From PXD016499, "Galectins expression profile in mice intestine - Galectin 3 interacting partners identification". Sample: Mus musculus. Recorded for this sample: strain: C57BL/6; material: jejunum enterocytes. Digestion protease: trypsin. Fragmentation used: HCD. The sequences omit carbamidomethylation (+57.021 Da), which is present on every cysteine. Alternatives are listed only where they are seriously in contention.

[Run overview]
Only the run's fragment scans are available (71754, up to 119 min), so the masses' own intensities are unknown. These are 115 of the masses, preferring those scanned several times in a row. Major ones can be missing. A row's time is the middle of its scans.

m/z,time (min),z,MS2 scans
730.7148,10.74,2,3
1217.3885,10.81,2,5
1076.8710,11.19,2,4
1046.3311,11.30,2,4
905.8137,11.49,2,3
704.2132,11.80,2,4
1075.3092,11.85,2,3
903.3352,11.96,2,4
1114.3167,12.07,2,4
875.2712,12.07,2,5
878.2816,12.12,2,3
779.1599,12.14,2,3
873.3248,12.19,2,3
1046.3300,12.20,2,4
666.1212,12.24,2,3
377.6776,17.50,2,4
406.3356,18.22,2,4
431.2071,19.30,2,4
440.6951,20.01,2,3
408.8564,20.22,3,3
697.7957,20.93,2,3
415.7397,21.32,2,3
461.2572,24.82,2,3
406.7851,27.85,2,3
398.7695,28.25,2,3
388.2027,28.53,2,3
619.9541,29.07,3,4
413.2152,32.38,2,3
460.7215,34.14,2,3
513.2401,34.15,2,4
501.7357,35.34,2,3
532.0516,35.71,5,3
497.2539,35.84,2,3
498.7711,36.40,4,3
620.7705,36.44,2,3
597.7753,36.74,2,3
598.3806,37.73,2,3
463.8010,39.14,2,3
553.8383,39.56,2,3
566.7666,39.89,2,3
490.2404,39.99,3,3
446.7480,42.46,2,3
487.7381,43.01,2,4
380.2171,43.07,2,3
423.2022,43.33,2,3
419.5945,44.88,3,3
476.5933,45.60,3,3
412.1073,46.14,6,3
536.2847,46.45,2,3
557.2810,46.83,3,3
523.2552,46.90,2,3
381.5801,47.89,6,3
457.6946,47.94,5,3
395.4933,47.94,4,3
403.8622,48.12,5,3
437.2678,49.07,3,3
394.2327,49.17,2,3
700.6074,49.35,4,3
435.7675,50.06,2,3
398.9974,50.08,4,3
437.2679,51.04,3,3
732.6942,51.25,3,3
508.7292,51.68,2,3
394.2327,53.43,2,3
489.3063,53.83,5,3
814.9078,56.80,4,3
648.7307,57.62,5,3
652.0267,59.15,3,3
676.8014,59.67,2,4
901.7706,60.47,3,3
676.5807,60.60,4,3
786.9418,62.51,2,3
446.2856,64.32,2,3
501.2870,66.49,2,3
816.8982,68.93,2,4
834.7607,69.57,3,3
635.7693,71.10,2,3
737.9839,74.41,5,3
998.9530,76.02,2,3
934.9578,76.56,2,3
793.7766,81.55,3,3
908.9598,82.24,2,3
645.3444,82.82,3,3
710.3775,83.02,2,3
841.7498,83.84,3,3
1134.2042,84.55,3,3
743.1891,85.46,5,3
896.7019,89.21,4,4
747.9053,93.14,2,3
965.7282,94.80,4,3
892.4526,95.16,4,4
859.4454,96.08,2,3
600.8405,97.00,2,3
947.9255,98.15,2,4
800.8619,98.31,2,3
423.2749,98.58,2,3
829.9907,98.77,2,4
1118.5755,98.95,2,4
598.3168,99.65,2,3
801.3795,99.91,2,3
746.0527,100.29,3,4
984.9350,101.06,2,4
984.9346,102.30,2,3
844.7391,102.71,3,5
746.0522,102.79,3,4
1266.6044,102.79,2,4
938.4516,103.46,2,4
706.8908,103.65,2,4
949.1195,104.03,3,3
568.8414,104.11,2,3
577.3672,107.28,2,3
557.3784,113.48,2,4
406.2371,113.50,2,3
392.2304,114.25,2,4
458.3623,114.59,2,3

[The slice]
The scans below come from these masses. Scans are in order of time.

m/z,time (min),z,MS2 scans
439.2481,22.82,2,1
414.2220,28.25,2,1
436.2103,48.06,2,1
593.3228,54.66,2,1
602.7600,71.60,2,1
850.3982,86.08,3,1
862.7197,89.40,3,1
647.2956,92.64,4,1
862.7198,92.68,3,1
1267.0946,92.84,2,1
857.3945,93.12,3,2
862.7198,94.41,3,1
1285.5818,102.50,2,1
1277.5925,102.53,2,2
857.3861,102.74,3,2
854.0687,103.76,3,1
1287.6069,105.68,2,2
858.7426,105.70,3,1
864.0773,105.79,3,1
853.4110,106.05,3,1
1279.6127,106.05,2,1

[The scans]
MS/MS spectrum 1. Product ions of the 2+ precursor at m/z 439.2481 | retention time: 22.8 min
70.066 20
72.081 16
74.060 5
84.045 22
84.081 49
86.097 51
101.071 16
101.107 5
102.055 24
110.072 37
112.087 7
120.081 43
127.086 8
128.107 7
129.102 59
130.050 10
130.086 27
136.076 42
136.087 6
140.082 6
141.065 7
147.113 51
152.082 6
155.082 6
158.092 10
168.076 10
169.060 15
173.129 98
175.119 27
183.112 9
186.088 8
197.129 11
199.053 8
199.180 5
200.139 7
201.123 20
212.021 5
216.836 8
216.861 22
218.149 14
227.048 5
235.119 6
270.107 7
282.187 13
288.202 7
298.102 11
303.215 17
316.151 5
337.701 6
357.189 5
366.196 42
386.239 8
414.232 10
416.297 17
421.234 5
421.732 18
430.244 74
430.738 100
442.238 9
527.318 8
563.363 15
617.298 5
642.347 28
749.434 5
Leading candidate: QGEFLRK [almost certain, 99%]
Marked peaks: y1 (147.113); y2 (303.215); y3 (416.297); y4 (563.363); y4++ (282.187); y6 (749.434); b2 (186.088); b6++ (366.196); y1-H2O (129.102); y1-NH3 (130.086); y5-H2O++ (337.701); b2-H2O (168.076); b2-NH3 (169.060); b3-NH3 (298.102); b6-H2O++ (357.189); a1 (101.071); a2 (158.092); parent-H2O++ (430.244); parent-NH3++ (430.738); immonium E-H2O (84.045); immonium K-NH3 (84.081); immonium L/I (86.097); immonium K (101.107); immonium E (102.055); immonium R-NH3 (112.087); immonium F (120.081)

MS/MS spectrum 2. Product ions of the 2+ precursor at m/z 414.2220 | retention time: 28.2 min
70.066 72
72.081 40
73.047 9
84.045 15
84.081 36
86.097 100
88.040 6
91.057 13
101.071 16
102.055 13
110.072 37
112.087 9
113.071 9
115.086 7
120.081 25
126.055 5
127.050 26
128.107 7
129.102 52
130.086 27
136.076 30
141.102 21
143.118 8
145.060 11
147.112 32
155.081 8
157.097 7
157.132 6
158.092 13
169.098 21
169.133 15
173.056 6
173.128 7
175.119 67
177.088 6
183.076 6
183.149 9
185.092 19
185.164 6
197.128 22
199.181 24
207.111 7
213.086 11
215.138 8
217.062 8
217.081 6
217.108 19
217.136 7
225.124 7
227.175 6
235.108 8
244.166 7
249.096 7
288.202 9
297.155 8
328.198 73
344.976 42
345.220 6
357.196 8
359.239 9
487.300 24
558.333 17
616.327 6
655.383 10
Leading candidate: GDPAQALR [almost certain, 99%]
Marked peaks: y1 (175.119); y2 (288.202); y3 (359.239); y4 (487.300); y5 (558.333); y6 (655.383); y6++ (328.198); b2 (173.056); y1-NH3 (158.092); a2 (145.060); int. PAQ (297.155); immonium P (70.066); immonium Q-NH3 (84.045); immonium L/I (86.097); immonium D (88.040); immonium Q (101.071); immonium R-NH3 (112.087)

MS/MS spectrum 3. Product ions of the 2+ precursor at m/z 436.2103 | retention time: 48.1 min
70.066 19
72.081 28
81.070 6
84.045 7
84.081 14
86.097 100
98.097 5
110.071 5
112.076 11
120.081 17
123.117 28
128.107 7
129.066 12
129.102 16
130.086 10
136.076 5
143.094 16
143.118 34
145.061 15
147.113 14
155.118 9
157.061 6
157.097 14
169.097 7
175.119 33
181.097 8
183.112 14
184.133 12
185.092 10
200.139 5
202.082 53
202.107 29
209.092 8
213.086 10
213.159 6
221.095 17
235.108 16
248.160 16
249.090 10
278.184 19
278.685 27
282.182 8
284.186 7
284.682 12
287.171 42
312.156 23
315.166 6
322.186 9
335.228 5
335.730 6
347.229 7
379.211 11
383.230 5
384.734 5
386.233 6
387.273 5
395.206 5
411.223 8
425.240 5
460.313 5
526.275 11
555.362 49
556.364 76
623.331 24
Leading candidate: M[+15.9949]TPFGFR [highly likely, 90%]
Marked peaks: y1 (175.119); y2 (322.186); y3 (379.211); y4 (526.275); y5 (623.331); b2 (249.090); b2-CH4SO (185.092); a2 (221.095); immonium P (70.066); immonium F (120.081)

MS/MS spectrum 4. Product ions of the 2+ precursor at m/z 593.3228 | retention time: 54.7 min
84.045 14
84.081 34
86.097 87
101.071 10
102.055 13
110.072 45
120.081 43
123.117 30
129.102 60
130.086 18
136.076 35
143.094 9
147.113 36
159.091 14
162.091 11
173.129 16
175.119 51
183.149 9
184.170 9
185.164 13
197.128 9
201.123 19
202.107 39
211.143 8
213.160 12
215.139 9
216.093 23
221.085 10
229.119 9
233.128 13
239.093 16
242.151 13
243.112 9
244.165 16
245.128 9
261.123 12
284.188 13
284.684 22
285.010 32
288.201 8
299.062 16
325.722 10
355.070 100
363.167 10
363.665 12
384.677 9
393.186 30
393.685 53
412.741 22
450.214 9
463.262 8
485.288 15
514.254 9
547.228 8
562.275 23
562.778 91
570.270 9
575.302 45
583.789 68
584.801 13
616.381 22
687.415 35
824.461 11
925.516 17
Leading candidate: [+42.0106]-FATHAAALSVR [about even, 40%] / something else [about even, 60%]
Marked peaks: y1 (175.119); y6 (616.381); y7 (687.415); y8 (824.461); y8++ (412.741); y9 (925.516); y9++ (463.262); b2 (261.123); b5 (570.270); b2-H2O (243.112); a1 (162.091); a2 (233.128); parent-NH3++ (584.801); immonium L/I (86.097); immonium H (110.072); immonium F (120.081)

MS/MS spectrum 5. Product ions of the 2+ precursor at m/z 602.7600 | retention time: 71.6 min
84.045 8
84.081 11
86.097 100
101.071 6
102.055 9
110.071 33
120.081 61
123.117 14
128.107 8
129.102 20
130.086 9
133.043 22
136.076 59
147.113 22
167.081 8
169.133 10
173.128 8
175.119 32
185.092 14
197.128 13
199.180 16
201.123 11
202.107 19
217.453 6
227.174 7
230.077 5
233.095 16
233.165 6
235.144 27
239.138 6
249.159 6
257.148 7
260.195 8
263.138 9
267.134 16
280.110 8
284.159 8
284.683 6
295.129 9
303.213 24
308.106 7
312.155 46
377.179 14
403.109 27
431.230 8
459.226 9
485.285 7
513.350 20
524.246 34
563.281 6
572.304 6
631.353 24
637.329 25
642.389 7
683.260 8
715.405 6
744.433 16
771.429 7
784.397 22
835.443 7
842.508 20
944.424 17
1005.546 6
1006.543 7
Leading candidate: EMCFLFSDR [almost certain, 99%]
Marked peaks: y1 (175.119); y3 (377.179); y4 (524.246); y5 (637.329); y6 (784.397); y7 (944.424); b3-H2O (403.109); a1 (102.055); a2 (233.095); immonium E-H2O (84.045); immonium L/I (86.097); immonium F (120.081); immonium C(cam) (133.043)

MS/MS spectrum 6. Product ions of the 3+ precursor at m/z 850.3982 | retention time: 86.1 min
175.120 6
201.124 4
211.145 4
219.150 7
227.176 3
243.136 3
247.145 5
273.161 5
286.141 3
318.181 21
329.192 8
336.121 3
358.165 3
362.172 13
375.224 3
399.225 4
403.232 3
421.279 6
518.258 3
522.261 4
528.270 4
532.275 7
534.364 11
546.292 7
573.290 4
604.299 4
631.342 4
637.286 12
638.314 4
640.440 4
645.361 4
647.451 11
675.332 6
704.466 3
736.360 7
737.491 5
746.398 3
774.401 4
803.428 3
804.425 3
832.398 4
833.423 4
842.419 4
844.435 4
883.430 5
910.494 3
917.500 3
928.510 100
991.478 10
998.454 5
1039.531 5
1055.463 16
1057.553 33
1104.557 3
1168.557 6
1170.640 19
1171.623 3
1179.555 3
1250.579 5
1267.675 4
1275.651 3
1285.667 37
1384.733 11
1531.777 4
Leading candidate: ILQSSSEVGYDAMLGDFVN[+0.9840]M[+15.9949]VEK [highly likely, 90%]
Marked peaks: y3 (375.224); y4 (522.261); y5 (637.286); y6 (736.360); y7 (883.430); y8 (998.454); y9 (1055.463); y10 (1168.557); b2 (227.176); b8 (844.435); b11 (1179.555); b12 (1250.579); y5-CH4SO (573.290); y9-CH4SO (991.478); y10-CH4SO (1104.557)

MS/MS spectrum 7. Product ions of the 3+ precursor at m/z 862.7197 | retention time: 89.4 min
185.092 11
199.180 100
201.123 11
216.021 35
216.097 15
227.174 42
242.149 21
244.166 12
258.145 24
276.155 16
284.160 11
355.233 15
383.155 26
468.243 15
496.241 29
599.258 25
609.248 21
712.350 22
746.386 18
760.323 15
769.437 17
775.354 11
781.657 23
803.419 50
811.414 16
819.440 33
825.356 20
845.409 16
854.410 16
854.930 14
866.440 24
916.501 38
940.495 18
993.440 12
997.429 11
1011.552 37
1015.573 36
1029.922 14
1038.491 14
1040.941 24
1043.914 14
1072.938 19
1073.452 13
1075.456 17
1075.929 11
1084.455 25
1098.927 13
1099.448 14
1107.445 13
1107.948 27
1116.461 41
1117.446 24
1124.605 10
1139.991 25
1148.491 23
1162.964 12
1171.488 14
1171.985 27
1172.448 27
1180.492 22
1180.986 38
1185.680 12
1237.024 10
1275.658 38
Leading candidate: ILQSSSEVGYDAM[+15.9949]LGDFVNMVEK with a calcium ion in place of two protons (+37.947 Da); the site is not settled [about even, 40%] / something else [about even, 60%]
Marked peaks: y2 (276.155); y7 (866.440); y9 (1038.491); y19++ (1072.938); y20++ (1116.461); y21++ (1180.492); y22++ (1237.024); b2 (227.174); b3 (355.233); y2-H2O (258.145); y19-CH4SO++ (1040.941); y20-CH4SO++ (1084.455); y20-H2O++ (1107.445); y20-NH3++ (1107.948); y21-CH4SO++ (1148.491); y21-H2O++ (1171.488); y21-NH3++ (1171.985); a2 (199.180); y21++ iso1 (1180.986)

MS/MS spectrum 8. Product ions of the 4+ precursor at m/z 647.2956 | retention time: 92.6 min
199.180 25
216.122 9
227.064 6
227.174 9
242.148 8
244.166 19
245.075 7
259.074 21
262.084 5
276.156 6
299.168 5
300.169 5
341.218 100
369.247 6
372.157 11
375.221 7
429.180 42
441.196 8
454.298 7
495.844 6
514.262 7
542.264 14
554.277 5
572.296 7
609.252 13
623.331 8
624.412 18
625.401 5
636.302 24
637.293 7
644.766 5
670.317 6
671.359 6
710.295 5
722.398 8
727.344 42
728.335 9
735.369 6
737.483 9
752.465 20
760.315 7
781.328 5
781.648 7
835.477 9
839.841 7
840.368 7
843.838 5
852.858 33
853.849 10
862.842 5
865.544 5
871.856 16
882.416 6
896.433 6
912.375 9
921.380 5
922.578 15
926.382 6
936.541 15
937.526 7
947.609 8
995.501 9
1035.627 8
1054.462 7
Leading candidate: ILQSSSEVGYDAMLGDFVNM[+15.9949]VEK, carrying a potassium ion in place of a proton (+37.956 Da) at an undetermined site [about even, 40%] / something else [about even, 60%]
Marked peaks: y2 (276.156); y3 (375.221); y5 (636.302); y6 (735.369); y7 (882.416); y9 (1054.462); y15++ (871.856); y16++ (921.380); b2 (227.174); y5-CH4SO (572.296); y15-H2O++ (862.842); y16-H2O++ (912.375); b7-H2O (727.344); b7-NH3 (728.335); a2 (199.180)

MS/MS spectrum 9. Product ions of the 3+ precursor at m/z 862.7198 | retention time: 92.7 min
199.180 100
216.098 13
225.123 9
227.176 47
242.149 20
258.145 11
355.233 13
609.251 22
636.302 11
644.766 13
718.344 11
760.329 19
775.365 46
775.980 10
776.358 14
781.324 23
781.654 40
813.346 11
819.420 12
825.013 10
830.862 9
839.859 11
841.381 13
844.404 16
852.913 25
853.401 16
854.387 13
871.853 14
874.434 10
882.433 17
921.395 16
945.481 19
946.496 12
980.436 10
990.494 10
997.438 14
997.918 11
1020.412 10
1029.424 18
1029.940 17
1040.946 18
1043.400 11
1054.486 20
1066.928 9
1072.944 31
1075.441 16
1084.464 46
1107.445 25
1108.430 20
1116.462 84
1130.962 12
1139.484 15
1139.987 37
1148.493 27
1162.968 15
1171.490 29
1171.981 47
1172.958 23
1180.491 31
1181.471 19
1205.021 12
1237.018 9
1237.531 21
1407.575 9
Leading candidate: ILQSSSEVGYDAMLGDFVNM[+15.9949]VEK and a calcium ion in place of two protons (+37.947 Da), position not fixed by the fragments [about even, 40%] / something else [about even, 60%]
Marked peaks: y5 (636.302); y7 (882.433); y9 (1054.486); y15++ (871.853); y16++ (921.395); y18++ (1029.424); y19++ (1072.944); y20++ (1116.462); y21++ (1180.491); y22++ (1237.018); b2 (227.176); b3 (355.233); y2-H2O (258.145); y6-NH3 (718.344); y8-NH3 (980.436); y9-CH4SO (990.494); y15-CH4SO++ (839.859); y18-H2O++ (1020.412); y19-CH4SO++ (1040.946); y20-CH4SO++ (1084.464); y20-H2O++ (1107.445); y21-CH4SO++ (1148.493); y21-H2O++ (1171.490); y21-NH3++ (1171.981); a2 (199.180); parent-CH4SO+++ (841.381); int. QS (216.098); int. LQ (242.149); y22++ iso1 (1237.531)

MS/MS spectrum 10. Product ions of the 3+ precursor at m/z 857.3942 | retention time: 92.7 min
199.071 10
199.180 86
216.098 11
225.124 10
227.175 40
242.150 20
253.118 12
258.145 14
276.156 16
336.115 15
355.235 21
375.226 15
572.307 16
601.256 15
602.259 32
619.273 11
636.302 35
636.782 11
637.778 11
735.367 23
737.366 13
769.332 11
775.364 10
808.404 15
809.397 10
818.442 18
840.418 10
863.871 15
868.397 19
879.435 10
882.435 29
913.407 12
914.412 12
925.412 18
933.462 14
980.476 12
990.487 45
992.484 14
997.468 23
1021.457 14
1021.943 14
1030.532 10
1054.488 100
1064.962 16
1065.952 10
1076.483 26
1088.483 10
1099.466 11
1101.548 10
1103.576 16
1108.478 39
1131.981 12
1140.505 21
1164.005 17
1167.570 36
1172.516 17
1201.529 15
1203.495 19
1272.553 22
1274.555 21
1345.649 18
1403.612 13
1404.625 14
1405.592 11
Leading candidate: ILQSSSEVGYDAMLGDFVNM[+15.9949]VEK + a sodium ion in place of a proton (+21.982 Da) (site open) [highly likely, 90%]
Marked peaks: y2 (276.156); y3 (375.226); y5 (636.302); y6 (735.367); y7 (882.435); y8 (997.468); y9 (1054.488); y10 (1167.570); y15++ (863.871); y16++ (913.407); y18++ (1021.457); y19++ (1064.962); y20++ (1108.478); y21++ (1172.516); b2 (227.175); b3 (355.235); b11 (1201.529); b12 (1272.553); b13 (1403.612); y2-H2O (258.145); y4-NH3++ (253.118); y5-CH4SO (572.307); y5-NH3 (619.273); y7-CH4SO (818.442); y8-CH4SO (933.462); y9-CH4SO (990.487); y10-CH4SO (1103.576); y20-CH4SO++ (1076.483); y20-H2O++ (1099.466); y21-CH4SO++ (1140.505); y21-NH3++ (1164.005); a2 (199.180); int. QS (216.098); int. LQ (242.150); b13 iso1 (1404.625)

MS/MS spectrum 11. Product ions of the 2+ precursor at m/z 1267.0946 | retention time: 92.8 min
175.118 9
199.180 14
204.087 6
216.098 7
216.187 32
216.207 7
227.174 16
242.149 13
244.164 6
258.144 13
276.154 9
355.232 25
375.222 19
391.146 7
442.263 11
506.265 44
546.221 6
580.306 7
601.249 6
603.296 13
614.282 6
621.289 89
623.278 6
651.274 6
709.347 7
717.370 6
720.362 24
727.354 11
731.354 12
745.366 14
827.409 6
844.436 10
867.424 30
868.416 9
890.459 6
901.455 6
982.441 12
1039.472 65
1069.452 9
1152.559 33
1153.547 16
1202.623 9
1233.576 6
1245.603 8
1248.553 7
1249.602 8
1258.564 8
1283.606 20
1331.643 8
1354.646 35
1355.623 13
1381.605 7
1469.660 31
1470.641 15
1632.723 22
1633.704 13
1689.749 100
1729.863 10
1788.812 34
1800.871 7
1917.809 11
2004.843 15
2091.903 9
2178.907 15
Against scan 6, the neutral mass is about 16.00 Da lighter. Recurring here: that scan's b2, b8 and y3. Moved by the same mass: that scan's y4 to 506.265, y5 to 621.289, y6 to 720.362, y7 to 867.424, y8 to 982.441.
Leading candidate: ILQSSSEVGYDAMLGDFVN[+0.9840]MVEK [almost certain, 99%]
Marked peaks: y2 (276.154); y3 (375.222); y4 (506.265); y5 (621.289); y6 (720.362); y7 (867.424); y8 (982.441); y9 (1039.472); y10 (1152.559); y11 (1283.606); y12 (1354.646); y13 (1469.660); y14 (1632.723); y15 (1689.749); y16 (1788.812); y19 (2091.903); b2 (227.174); b3 (355.232); b4 (442.263); b7 (745.366); b8 (844.436); b9 (901.455); b13 (1381.605); y2-H2O (258.144); b7-H2O (727.354); b8-NH3 (827.409); b12-NH3 (1233.576); a2 (199.180); a7 (717.370); parent-NH3++ (1258.564); int. QS (216.098); int. LQ (242.149); int. SSSE (391.146)

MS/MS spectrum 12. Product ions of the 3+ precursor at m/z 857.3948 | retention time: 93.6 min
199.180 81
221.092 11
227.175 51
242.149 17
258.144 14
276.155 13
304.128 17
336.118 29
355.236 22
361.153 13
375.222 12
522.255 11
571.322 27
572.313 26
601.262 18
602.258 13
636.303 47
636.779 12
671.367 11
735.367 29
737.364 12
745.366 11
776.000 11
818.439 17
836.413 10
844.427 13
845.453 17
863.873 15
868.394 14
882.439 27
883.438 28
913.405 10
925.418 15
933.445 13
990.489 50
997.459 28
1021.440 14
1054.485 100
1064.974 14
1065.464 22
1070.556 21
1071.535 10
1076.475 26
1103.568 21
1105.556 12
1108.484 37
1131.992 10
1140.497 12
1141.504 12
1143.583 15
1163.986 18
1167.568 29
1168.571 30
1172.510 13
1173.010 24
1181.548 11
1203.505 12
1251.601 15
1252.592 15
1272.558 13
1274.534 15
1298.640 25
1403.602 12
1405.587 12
The same precursor as scan 10. Recurring here: scan 10's y9, y10, y15++, y16++, y18++, y19++, y20++ and y21++.
Leading candidate: ILQSSSEVGYDAMLGDFVNM[+15.9949]VEK and a sodium ion in place of a proton (+21.982 Da), position not fixed by the fragments [highly likely, 90%]
Marked peaks: y2 (276.155); y3 (375.222); y4 (522.255); y5 (636.303); y6 (735.367); y7 (882.439); y8 (997.459); y9 (1054.485); y10 (1167.568); y15++ (863.873); y16++ (913.405); y18++ (1021.440); y19++ (1064.974); y20++ (1108.484); y21++ (1172.510); b2 (227.175); b3 (355.236); b7 (745.366); b8 (844.427); b12 (1272.558); b13 (1403.602); y2-H2O (258.144); y6-CH4SO (671.367); y7-CH4SO (818.439); y9-CH4SO (990.489); y10-CH4SO (1103.568); y20-CH4SO++ (1076.475); y21-NH3++ (1163.986); b9-H2O (883.438); a2 (199.180); int. GY (221.092); int. LQ (242.149); int. VNM[+15.9949] (361.153); y10 iso1 (1168.571); y21++ iso1 (1173.010)

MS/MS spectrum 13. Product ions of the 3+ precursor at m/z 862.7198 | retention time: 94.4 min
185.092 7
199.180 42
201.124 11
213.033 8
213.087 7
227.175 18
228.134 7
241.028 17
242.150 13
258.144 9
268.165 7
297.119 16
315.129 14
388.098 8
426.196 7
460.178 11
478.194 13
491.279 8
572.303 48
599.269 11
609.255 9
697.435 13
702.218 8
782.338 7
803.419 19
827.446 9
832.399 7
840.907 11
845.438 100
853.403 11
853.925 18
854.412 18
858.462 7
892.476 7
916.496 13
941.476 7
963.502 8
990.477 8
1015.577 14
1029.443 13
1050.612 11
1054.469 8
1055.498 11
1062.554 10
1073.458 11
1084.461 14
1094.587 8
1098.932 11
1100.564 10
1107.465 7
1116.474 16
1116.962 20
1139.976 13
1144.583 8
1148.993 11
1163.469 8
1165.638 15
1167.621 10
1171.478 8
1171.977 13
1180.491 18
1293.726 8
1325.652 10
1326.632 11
Leading candidate: no peptide assigned

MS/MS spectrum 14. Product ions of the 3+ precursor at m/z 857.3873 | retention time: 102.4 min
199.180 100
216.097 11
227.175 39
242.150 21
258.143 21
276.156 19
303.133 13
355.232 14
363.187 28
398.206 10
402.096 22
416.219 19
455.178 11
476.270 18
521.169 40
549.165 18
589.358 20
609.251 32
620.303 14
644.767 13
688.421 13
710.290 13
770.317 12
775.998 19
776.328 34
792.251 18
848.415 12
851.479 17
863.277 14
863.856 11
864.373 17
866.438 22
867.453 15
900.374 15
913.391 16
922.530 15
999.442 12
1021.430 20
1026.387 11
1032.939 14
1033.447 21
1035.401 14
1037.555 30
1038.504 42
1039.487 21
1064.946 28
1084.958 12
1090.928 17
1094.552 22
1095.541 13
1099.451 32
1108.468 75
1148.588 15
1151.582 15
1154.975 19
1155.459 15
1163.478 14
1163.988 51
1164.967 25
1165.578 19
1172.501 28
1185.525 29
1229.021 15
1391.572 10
Compared with scan 11, the neutral mass is about 36.97 Da heavier. The peaks in common include that scan's b2, b3 and y2.
Leading candidate: ILQSSSEVGYDAMLGDFVNMVEK and a calcium ion in place of two protons (+37.947 Da), position not fixed by the fragments [highly likely, 90%]
Marked peaks: y2 (276.156); y5 (620.303); y7 (866.438); y9 (1038.504); y10 (1151.582); y15++ (863.856); y16++ (913.391); y18++ (1021.430); y19++ (1064.946); y20++ (1108.468); y21++ (1172.501); y22++ (1229.021); b2 (227.175); b3 (355.232); y2-H2O (258.143); y20-H2O++ (1099.451); y21-H2O++ (1163.478); y21-NH3++ (1163.988); a2 (199.180); int. QS (216.097); int. LQ (242.150)

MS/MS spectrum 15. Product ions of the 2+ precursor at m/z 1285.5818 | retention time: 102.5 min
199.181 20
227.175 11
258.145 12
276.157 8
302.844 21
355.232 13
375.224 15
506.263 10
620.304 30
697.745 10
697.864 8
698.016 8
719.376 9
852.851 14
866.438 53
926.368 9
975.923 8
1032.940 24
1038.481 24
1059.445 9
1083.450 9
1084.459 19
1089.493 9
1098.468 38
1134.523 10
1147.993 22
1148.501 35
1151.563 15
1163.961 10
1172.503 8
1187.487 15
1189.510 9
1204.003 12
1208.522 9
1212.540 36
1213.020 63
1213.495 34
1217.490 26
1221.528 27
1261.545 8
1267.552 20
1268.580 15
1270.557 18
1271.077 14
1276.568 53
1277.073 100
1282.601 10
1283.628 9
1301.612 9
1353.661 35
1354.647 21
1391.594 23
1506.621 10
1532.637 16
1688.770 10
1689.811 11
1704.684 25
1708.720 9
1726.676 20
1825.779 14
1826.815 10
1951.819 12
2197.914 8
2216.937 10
Same neutral mass as scan 14, in a different charge state and at about the same time. A modification may sit on another residue here, which would move the fragments between the two sites. Shared peaks include scan 14's b2, b3, y2, y5, y7, y9, y10 and y21++.
Leading candidate: ILQSSSEVGYDAMLGDFVNMVEK plus a potassium ion in place of a proton (+37.956 Da), site not determined [highly likely, 90%]
Marked peaks: y2 (276.157); y3 (375.224); y4 (506.263); y5 (620.304); y6 (719.376); y7 (866.438); y9 (1038.481); y10 (1151.563); y11 (1282.601); y12 (1353.661); y13 (1506.621); y16 (1825.779); y21++ (1172.503); b2 (227.175); b3 (355.232); b11 (1217.490); b14 (1532.637); b16 (1704.684); y2-H2O (258.145); y10-NH3 (1134.523); y15-H2O (1708.720); y20-H2O (2197.914); y21-NH3++ (1163.961); b12-H2O (1270.557); a2 (199.181); a11 (1189.510); parent-H2O++ (1276.568); parent-NH3++ (1277.073)

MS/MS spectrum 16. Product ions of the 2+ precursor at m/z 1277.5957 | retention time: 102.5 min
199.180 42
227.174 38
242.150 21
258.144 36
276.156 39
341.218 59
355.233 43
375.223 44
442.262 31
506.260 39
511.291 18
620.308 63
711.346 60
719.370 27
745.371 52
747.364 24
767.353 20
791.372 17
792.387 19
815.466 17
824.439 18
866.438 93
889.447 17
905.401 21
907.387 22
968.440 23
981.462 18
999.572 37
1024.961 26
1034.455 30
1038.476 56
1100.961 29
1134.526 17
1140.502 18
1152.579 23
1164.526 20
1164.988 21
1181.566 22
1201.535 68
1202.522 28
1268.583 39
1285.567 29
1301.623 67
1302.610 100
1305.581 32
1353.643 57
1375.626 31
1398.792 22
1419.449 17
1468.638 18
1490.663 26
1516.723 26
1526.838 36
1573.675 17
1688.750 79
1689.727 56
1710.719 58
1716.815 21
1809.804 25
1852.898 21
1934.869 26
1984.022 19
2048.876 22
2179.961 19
Relative to scan 10, this peptide measures about 15.98 Da lighter. The peaks in common include that scan's b2, b3, b11, y2 and y3. Moved by the same mass, divided by the ion's charge: that scan's y5 to 620.308, y6 to 719.370, y7 to 866.438, y8 to 981.462, y16++ to 905.401.
Leading candidate: ILQSSSEVGYDAMLGDFVNMVEK, carrying a sodium ion in place of a proton (+21.982 Da) at an undetermined site [highly likely, 90%]
Marked peaks: y2 (276.156); y3 (375.223); y4 (506.260); y5 (620.308); y6 (719.370); y7 (866.438); y8 (981.462); y9 (1038.476); y12 (1353.643); y13 (1490.663); y15 (1710.719); y16 (1809.804); y16++ (905.401); y21++ (1164.526); b2 (227.174); b3 (355.233); b4 (442.262); b7 (745.371); b11 (1201.535); b14 (1516.723); b16 (1688.750); b18 (1934.869); b20 (2179.961); y2-H2O (258.144); b5-H2O (511.291); a2 (199.180); parent-H2O++ (1268.583); int. LQ (242.150)

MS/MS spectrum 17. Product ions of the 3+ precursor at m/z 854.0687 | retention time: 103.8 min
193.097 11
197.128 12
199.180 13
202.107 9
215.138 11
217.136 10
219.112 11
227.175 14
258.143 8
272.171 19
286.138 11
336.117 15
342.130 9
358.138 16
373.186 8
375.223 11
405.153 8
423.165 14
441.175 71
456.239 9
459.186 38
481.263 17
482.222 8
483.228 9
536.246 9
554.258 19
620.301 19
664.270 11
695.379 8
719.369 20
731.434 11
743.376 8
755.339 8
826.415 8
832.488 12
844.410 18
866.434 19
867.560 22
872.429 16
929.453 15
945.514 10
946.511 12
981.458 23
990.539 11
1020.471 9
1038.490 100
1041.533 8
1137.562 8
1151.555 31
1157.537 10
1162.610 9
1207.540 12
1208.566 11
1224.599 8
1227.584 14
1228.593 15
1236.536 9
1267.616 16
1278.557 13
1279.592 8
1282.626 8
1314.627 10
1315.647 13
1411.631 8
Leading candidate: ILQSS[+27.9949]SEVGYDAMLGDFVNMVEK [less likely, 30%] / ILQSSS[+27.9949]EVGYDAMLGDFVNMVEK [less likely, 30%] / ILQS[+27.9949]SSEVGYDAMLGDFVNMVEK [less likely, 25%] / something else [less likely, 15%]
Localization is not certain.
Marked peaks (first sequence): y3 (375.223); y5 (620.301); y6 (719.369); y7 (866.434); y8 (981.458); y9 (1038.490); y10 (1151.555); y11 (1282.626); b2 (227.175); b8 (872.429); b9 (929.453); b11 (1207.540); b12 (1278.557); y2-H2O (258.143); y8-H2O++ (482.222); y9-H2O (1020.471); b7-H2O (755.339); a2 (199.180); int. EVG (286.138); int. GYD (336.117); int. AMLG (373.186)

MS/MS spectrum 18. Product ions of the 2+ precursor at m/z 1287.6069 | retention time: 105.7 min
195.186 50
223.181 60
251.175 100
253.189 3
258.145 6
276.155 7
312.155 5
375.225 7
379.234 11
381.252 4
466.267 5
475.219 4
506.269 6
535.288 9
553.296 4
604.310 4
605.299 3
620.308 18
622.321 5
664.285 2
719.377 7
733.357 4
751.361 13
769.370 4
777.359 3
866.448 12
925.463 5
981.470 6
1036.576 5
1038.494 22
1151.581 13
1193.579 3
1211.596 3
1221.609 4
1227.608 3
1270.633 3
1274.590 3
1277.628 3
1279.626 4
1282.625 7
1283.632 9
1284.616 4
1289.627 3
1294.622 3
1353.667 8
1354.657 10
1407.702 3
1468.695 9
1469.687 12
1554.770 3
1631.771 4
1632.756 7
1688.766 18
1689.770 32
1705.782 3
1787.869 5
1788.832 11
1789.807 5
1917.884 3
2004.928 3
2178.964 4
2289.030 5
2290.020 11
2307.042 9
Against scan 15, the neutral mass is about 4.05 Da heavier. The peaks in common include scan 15's y2, y3, y4, y5, y6, y7, y9 and y10.
Leading candidate: [+26.0157]-ILQSSSEVGYDAM[+15.9949]LGDFVNMVEK [highly likely, 85%] / something else [less likely, 15%]
Marked peaks: y2 (276.155); y3 (375.225); y4 (506.269); y5 (620.308); y6 (719.377); y7 (866.448); y8 (981.470); y9 (1038.494); y10 (1151.581); b2 (253.189); b3 (381.252); y2-H2O (258.145)

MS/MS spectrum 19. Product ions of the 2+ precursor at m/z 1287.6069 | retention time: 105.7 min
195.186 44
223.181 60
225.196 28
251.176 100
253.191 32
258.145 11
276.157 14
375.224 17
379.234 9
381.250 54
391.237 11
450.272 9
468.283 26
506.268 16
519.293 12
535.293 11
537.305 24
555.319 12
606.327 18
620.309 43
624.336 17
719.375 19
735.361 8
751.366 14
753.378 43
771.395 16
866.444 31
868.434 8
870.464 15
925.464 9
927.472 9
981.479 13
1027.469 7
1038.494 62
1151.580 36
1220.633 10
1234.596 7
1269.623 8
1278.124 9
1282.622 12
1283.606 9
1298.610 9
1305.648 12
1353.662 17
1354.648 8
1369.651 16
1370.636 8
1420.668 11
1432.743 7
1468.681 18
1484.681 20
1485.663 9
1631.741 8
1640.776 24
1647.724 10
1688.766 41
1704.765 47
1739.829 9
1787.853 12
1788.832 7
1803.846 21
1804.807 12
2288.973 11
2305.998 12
Same precursor as scan 18 and at about the same time. Shared peaks include scan 18's y3, y4, y5, y6, y7, y8, y9 and y10.
Leading candidate: [+26.0157]-ILQSSSEVGYDAM[+15.9949]LGDFVNMVEK [highly likely, 90%]
Marked peaks: y2 (276.157); y3 (375.224); y4 (506.268); y5 (620.309); y6 (719.375); y7 (866.444); y8 (981.479); y9 (1038.494); y10 (1151.580); y11 (1298.610); y12 (1369.651); y13 (1484.681); y14 (1647.724); y15 (1704.765); y16 (1803.846); b2 (253.191); b3 (381.250); b4 (468.283); b5 (555.319); b7 (771.395); b8 (870.464); b9 (927.472); y2-H2O (258.145); y12-CH4SO (1305.648); y15-CH4SO (1640.776); y16-CH4SO (1739.829); b4-H2O (450.272); b5-H2O (537.305); b6-H2O (624.336); b7-H2O (753.378); a2 (225.196)

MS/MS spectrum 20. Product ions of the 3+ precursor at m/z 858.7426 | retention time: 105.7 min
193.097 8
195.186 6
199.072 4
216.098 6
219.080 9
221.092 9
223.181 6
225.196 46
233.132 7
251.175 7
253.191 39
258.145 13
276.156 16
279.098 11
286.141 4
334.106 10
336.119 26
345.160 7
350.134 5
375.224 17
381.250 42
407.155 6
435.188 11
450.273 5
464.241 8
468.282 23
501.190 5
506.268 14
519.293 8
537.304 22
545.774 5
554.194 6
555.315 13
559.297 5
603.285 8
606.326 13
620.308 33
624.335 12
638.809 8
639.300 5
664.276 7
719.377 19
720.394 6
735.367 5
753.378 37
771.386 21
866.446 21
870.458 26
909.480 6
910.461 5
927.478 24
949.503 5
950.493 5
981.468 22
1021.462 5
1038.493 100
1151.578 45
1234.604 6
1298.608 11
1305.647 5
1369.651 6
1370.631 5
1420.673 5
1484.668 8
The same neutral mass as scan 18, at another charge and at about the same time. Recurring here: scan 18's y3, y4, y5, y6, y7, y8, y9 and y10.
Leading candidate: [+26.0157]-ILQSSSEVGYDAM[+15.9949]LGDFVNMVEK [highly likely, 90%]
Marked peaks: y2 (276.156); y3 (375.224); y4 (506.268); y5 (620.308); y6 (719.377); y7 (866.446); y8 (981.468); y9 (1038.493); y10 (1151.578); y11 (1298.608); y12 (1369.651); y13 (1484.668); b2 (253.191); b3 (381.250); b4 (468.282); b5 (555.315); b7 (771.386); b8 (870.458); b9 (927.478); y2-H2O (258.145); y5-NH3 (603.285); y9-NH3 (1021.462); y12-CH4SO (1305.647); y13-CH4SO (1420.673); b4-H2O (450.273); b5-H2O (537.304); b6-H2O (624.335); b7-H2O (753.378); b9-NH3 (910.461); a2 (225.196); int. GY-CO (193.097); int. QS (216.098); int. AM[+15.9949] (219.080); int. GY (221.092); int. YD (279.098); int. EVG (286.141); int. DAM[+15.9949] (334.106); int. GYD (336.119); int. VNM (345.160); int. YDA (350.134); int. GYDA (407.155); int. VGYD (435.188)

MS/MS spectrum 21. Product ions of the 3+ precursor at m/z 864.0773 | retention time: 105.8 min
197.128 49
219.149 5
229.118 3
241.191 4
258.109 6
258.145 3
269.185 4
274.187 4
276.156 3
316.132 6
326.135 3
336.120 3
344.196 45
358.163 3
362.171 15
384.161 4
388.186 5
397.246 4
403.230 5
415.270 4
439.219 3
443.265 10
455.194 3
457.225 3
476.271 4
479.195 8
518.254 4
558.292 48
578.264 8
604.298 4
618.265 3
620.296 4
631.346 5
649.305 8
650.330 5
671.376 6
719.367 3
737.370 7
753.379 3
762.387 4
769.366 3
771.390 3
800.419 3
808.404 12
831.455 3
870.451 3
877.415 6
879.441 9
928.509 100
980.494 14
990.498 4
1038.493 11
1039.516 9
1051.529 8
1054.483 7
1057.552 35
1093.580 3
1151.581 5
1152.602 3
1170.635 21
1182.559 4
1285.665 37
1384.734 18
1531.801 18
Leading candidate: [+42.0106]-ILQSSSEVGYDAM[+15.9949]LGDFVNMVEK [about even, 40%] / something else [about even, 60%]
Marked peaks: y2 (276.156); y5 (620.296); y6 (719.367); y9 (1038.493); y10 (1151.581); b2 (269.185); b3 (397.246); y2-H2O (258.145); b7-H2O (769.366); a2 (241.191)

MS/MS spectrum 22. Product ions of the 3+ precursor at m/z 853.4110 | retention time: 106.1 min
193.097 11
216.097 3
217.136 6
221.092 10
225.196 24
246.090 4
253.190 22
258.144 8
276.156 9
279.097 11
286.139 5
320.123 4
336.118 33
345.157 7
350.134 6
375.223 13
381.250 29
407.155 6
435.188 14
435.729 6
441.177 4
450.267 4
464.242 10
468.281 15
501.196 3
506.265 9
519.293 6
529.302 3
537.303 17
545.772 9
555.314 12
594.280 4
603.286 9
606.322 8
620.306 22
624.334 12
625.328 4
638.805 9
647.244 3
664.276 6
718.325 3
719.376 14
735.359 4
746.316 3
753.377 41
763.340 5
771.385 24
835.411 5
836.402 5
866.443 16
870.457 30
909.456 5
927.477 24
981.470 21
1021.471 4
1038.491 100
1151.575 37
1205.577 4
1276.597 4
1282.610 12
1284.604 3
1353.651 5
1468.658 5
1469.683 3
Relative to scan 18, the neutral mass is about 15.99 Da lighter. Recurring here: scan 18's y3, y4, y5, y6, y7, y8, y9 and y10.
Leading candidate: [+26.0157]-ILQSSSEVGYDAMLGDFVNMVEK [highly likely, 90%]
Marked peaks: y2 (276.156); y3 (375.223); y4 (506.265); y5 (620.306); y6 (719.376); y7 (866.443); y8 (981.470); y9 (1038.491); y10 (1151.575); y11 (1282.610); y12 (1353.651); b2 (253.190); b3 (381.250); b4 (468.281); b5 (555.314); b7 (771.385); b8 (870.457); b9 (927.477); b11 (1205.577); b12 (1276.597); y2-H2O (258.144); y5-NH3 (603.286); y9-NH3 (1021.471); b4-H2O (450.267); b5-H2O (537.303); b6-H2O (624.334); b7-H2O (753.377); a2 (225.196); int. GY-CO (193.097); int. QS (216.097); int. GY (221.092); int. NM (246.090); int. YD (279.097); int. EVG (286.139); int. GDF (320.123); int. GYD (336.118); int. VNM (345.157); int. YDA (350.134); int. GYDA (407.155); int. VGYD (435.188)

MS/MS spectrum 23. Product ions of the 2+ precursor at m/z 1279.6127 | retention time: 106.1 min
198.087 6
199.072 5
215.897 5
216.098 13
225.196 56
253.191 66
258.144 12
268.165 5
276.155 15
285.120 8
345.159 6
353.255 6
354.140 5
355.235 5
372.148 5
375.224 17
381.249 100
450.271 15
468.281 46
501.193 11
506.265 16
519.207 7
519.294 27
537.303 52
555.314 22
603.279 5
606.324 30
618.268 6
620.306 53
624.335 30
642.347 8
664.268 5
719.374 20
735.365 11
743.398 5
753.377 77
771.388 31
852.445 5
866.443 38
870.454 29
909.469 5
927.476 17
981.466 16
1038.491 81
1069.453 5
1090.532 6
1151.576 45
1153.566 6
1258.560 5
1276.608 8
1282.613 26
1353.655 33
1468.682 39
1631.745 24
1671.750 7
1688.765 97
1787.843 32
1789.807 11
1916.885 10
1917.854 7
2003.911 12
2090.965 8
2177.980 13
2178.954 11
The same neutral mass as scan 22, in a different charge state and at about the same time. Recurring here: scan 22's y5, y6, y7, y8, y9, y10, y11 and y12.
Leading candidate: [+26.0157]-ILQSSSEVGYDAMLGDFVNMVEK [highly likely, 90%]
Marked peaks: y2 (276.155); y3 (375.224); y4 (506.265); y5 (620.306); y6 (719.374); y7 (866.443); y8 (981.466); y9 (1038.491); y10 (1151.576); y11 (1282.613); y12 (1353.655); y13 (1468.682); y14 (1631.745); y15 (1688.765); y16 (1787.843); y17 (1916.885); y18 (2003.911); y20 (2177.980); b2 (253.191); b3 (381.249); b4 (468.281); b5 (555.314); b6 (642.347); b7 (771.388); b8 (870.454); b9 (927.476); b10 (1090.532); b12 (1276.608); y2-H2O (258.144); y5-NH3 (603.279); y15-NH3 (1671.750); b4-H2O (450.271); b5-H2O (537.303); b6-H2O (624.335); b7-H2O (753.377); b8-H2O (852.445); b9-H2O (909.469); a2 (225.196); a3 (353.255); a7 (743.398); int. QS-H2O (198.087); int. QS (216.098); int. VNM (345.159)

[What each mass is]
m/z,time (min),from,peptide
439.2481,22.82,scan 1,QGEFLRK
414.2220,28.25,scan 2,GDPAQALR
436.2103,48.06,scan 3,M[+15.9949]TPFGFR
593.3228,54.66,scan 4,[+42.0106]-FATHAAALSVR (only a guess)
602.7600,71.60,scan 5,EMCFLFSDR
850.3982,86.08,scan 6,ILQSSSEVGYDAMLGDFVN[+0.9840]M[+15.9949]VEK
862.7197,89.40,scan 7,ILQSSSEVGYDAM[+15.9949]LGDFVNMVEK with a calcium ion in place of two protons (+37.947 Da) (unlocalised) (only a guess)
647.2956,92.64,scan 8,"ILQSSSEVGYDAMLGDFVNM[+15.9949]VEK, carrying a potassium ion in place of a proton (+37.956 Da) at an undetermined site (only a guess)"
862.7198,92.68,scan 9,ILQSSSEVGYDAMLGDFVNM[+15.9949]VEK with a calcium ion in place of two protons (+37.947 Da) (unlocalised) (only a guess)
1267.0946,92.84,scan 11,ILQSSSEVGYDAMLGDFVN[+0.9840]MVEK
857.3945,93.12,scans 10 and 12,ILQSSSEVGYDAMLGDFVNM[+15.9949]VEK + a sodium ion in place of a proton (+21.982 Da) (site open)
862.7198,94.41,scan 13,no label
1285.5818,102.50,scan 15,"ILQSSSEVGYDAMLGDFVNMVEK, carrying a potassium ion in place of a proton (+37.956 Da) at an undetermined site"
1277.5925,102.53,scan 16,"ILQSSSEVGYDAMLGDFVNMVEK plus a sodium ion in place of a proton (+21.982 Da), site not determined"
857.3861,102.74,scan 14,"ILQSSSEVGYDAMLGDFVNMVEK and a calcium ion in place of two protons (+37.947 Da), position not fixed by the fragments"
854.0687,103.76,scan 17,ILQSS[+27.9949]SEVGYDAMLGDFVNMVEK (site uncertain)
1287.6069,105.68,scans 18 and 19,[+26.0157]-ILQSSSEVGYDAM[+15.9949]LGDFVNMVEK
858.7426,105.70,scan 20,[+26.0157]-ILQSSSEVGYDAM[+15.9949]LGDFVNMVEK
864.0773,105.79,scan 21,[+42.0106]-ILQSSSEVGYDAM[+15.9949]LGDFVNMVEK (only a guess)
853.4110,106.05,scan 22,[+26.0157]-ILQSSSEVGYDAMLGDFVNMVEK
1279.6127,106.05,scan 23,[+26.0157]-ILQSSSEVGYDAMLGDFVNMVEK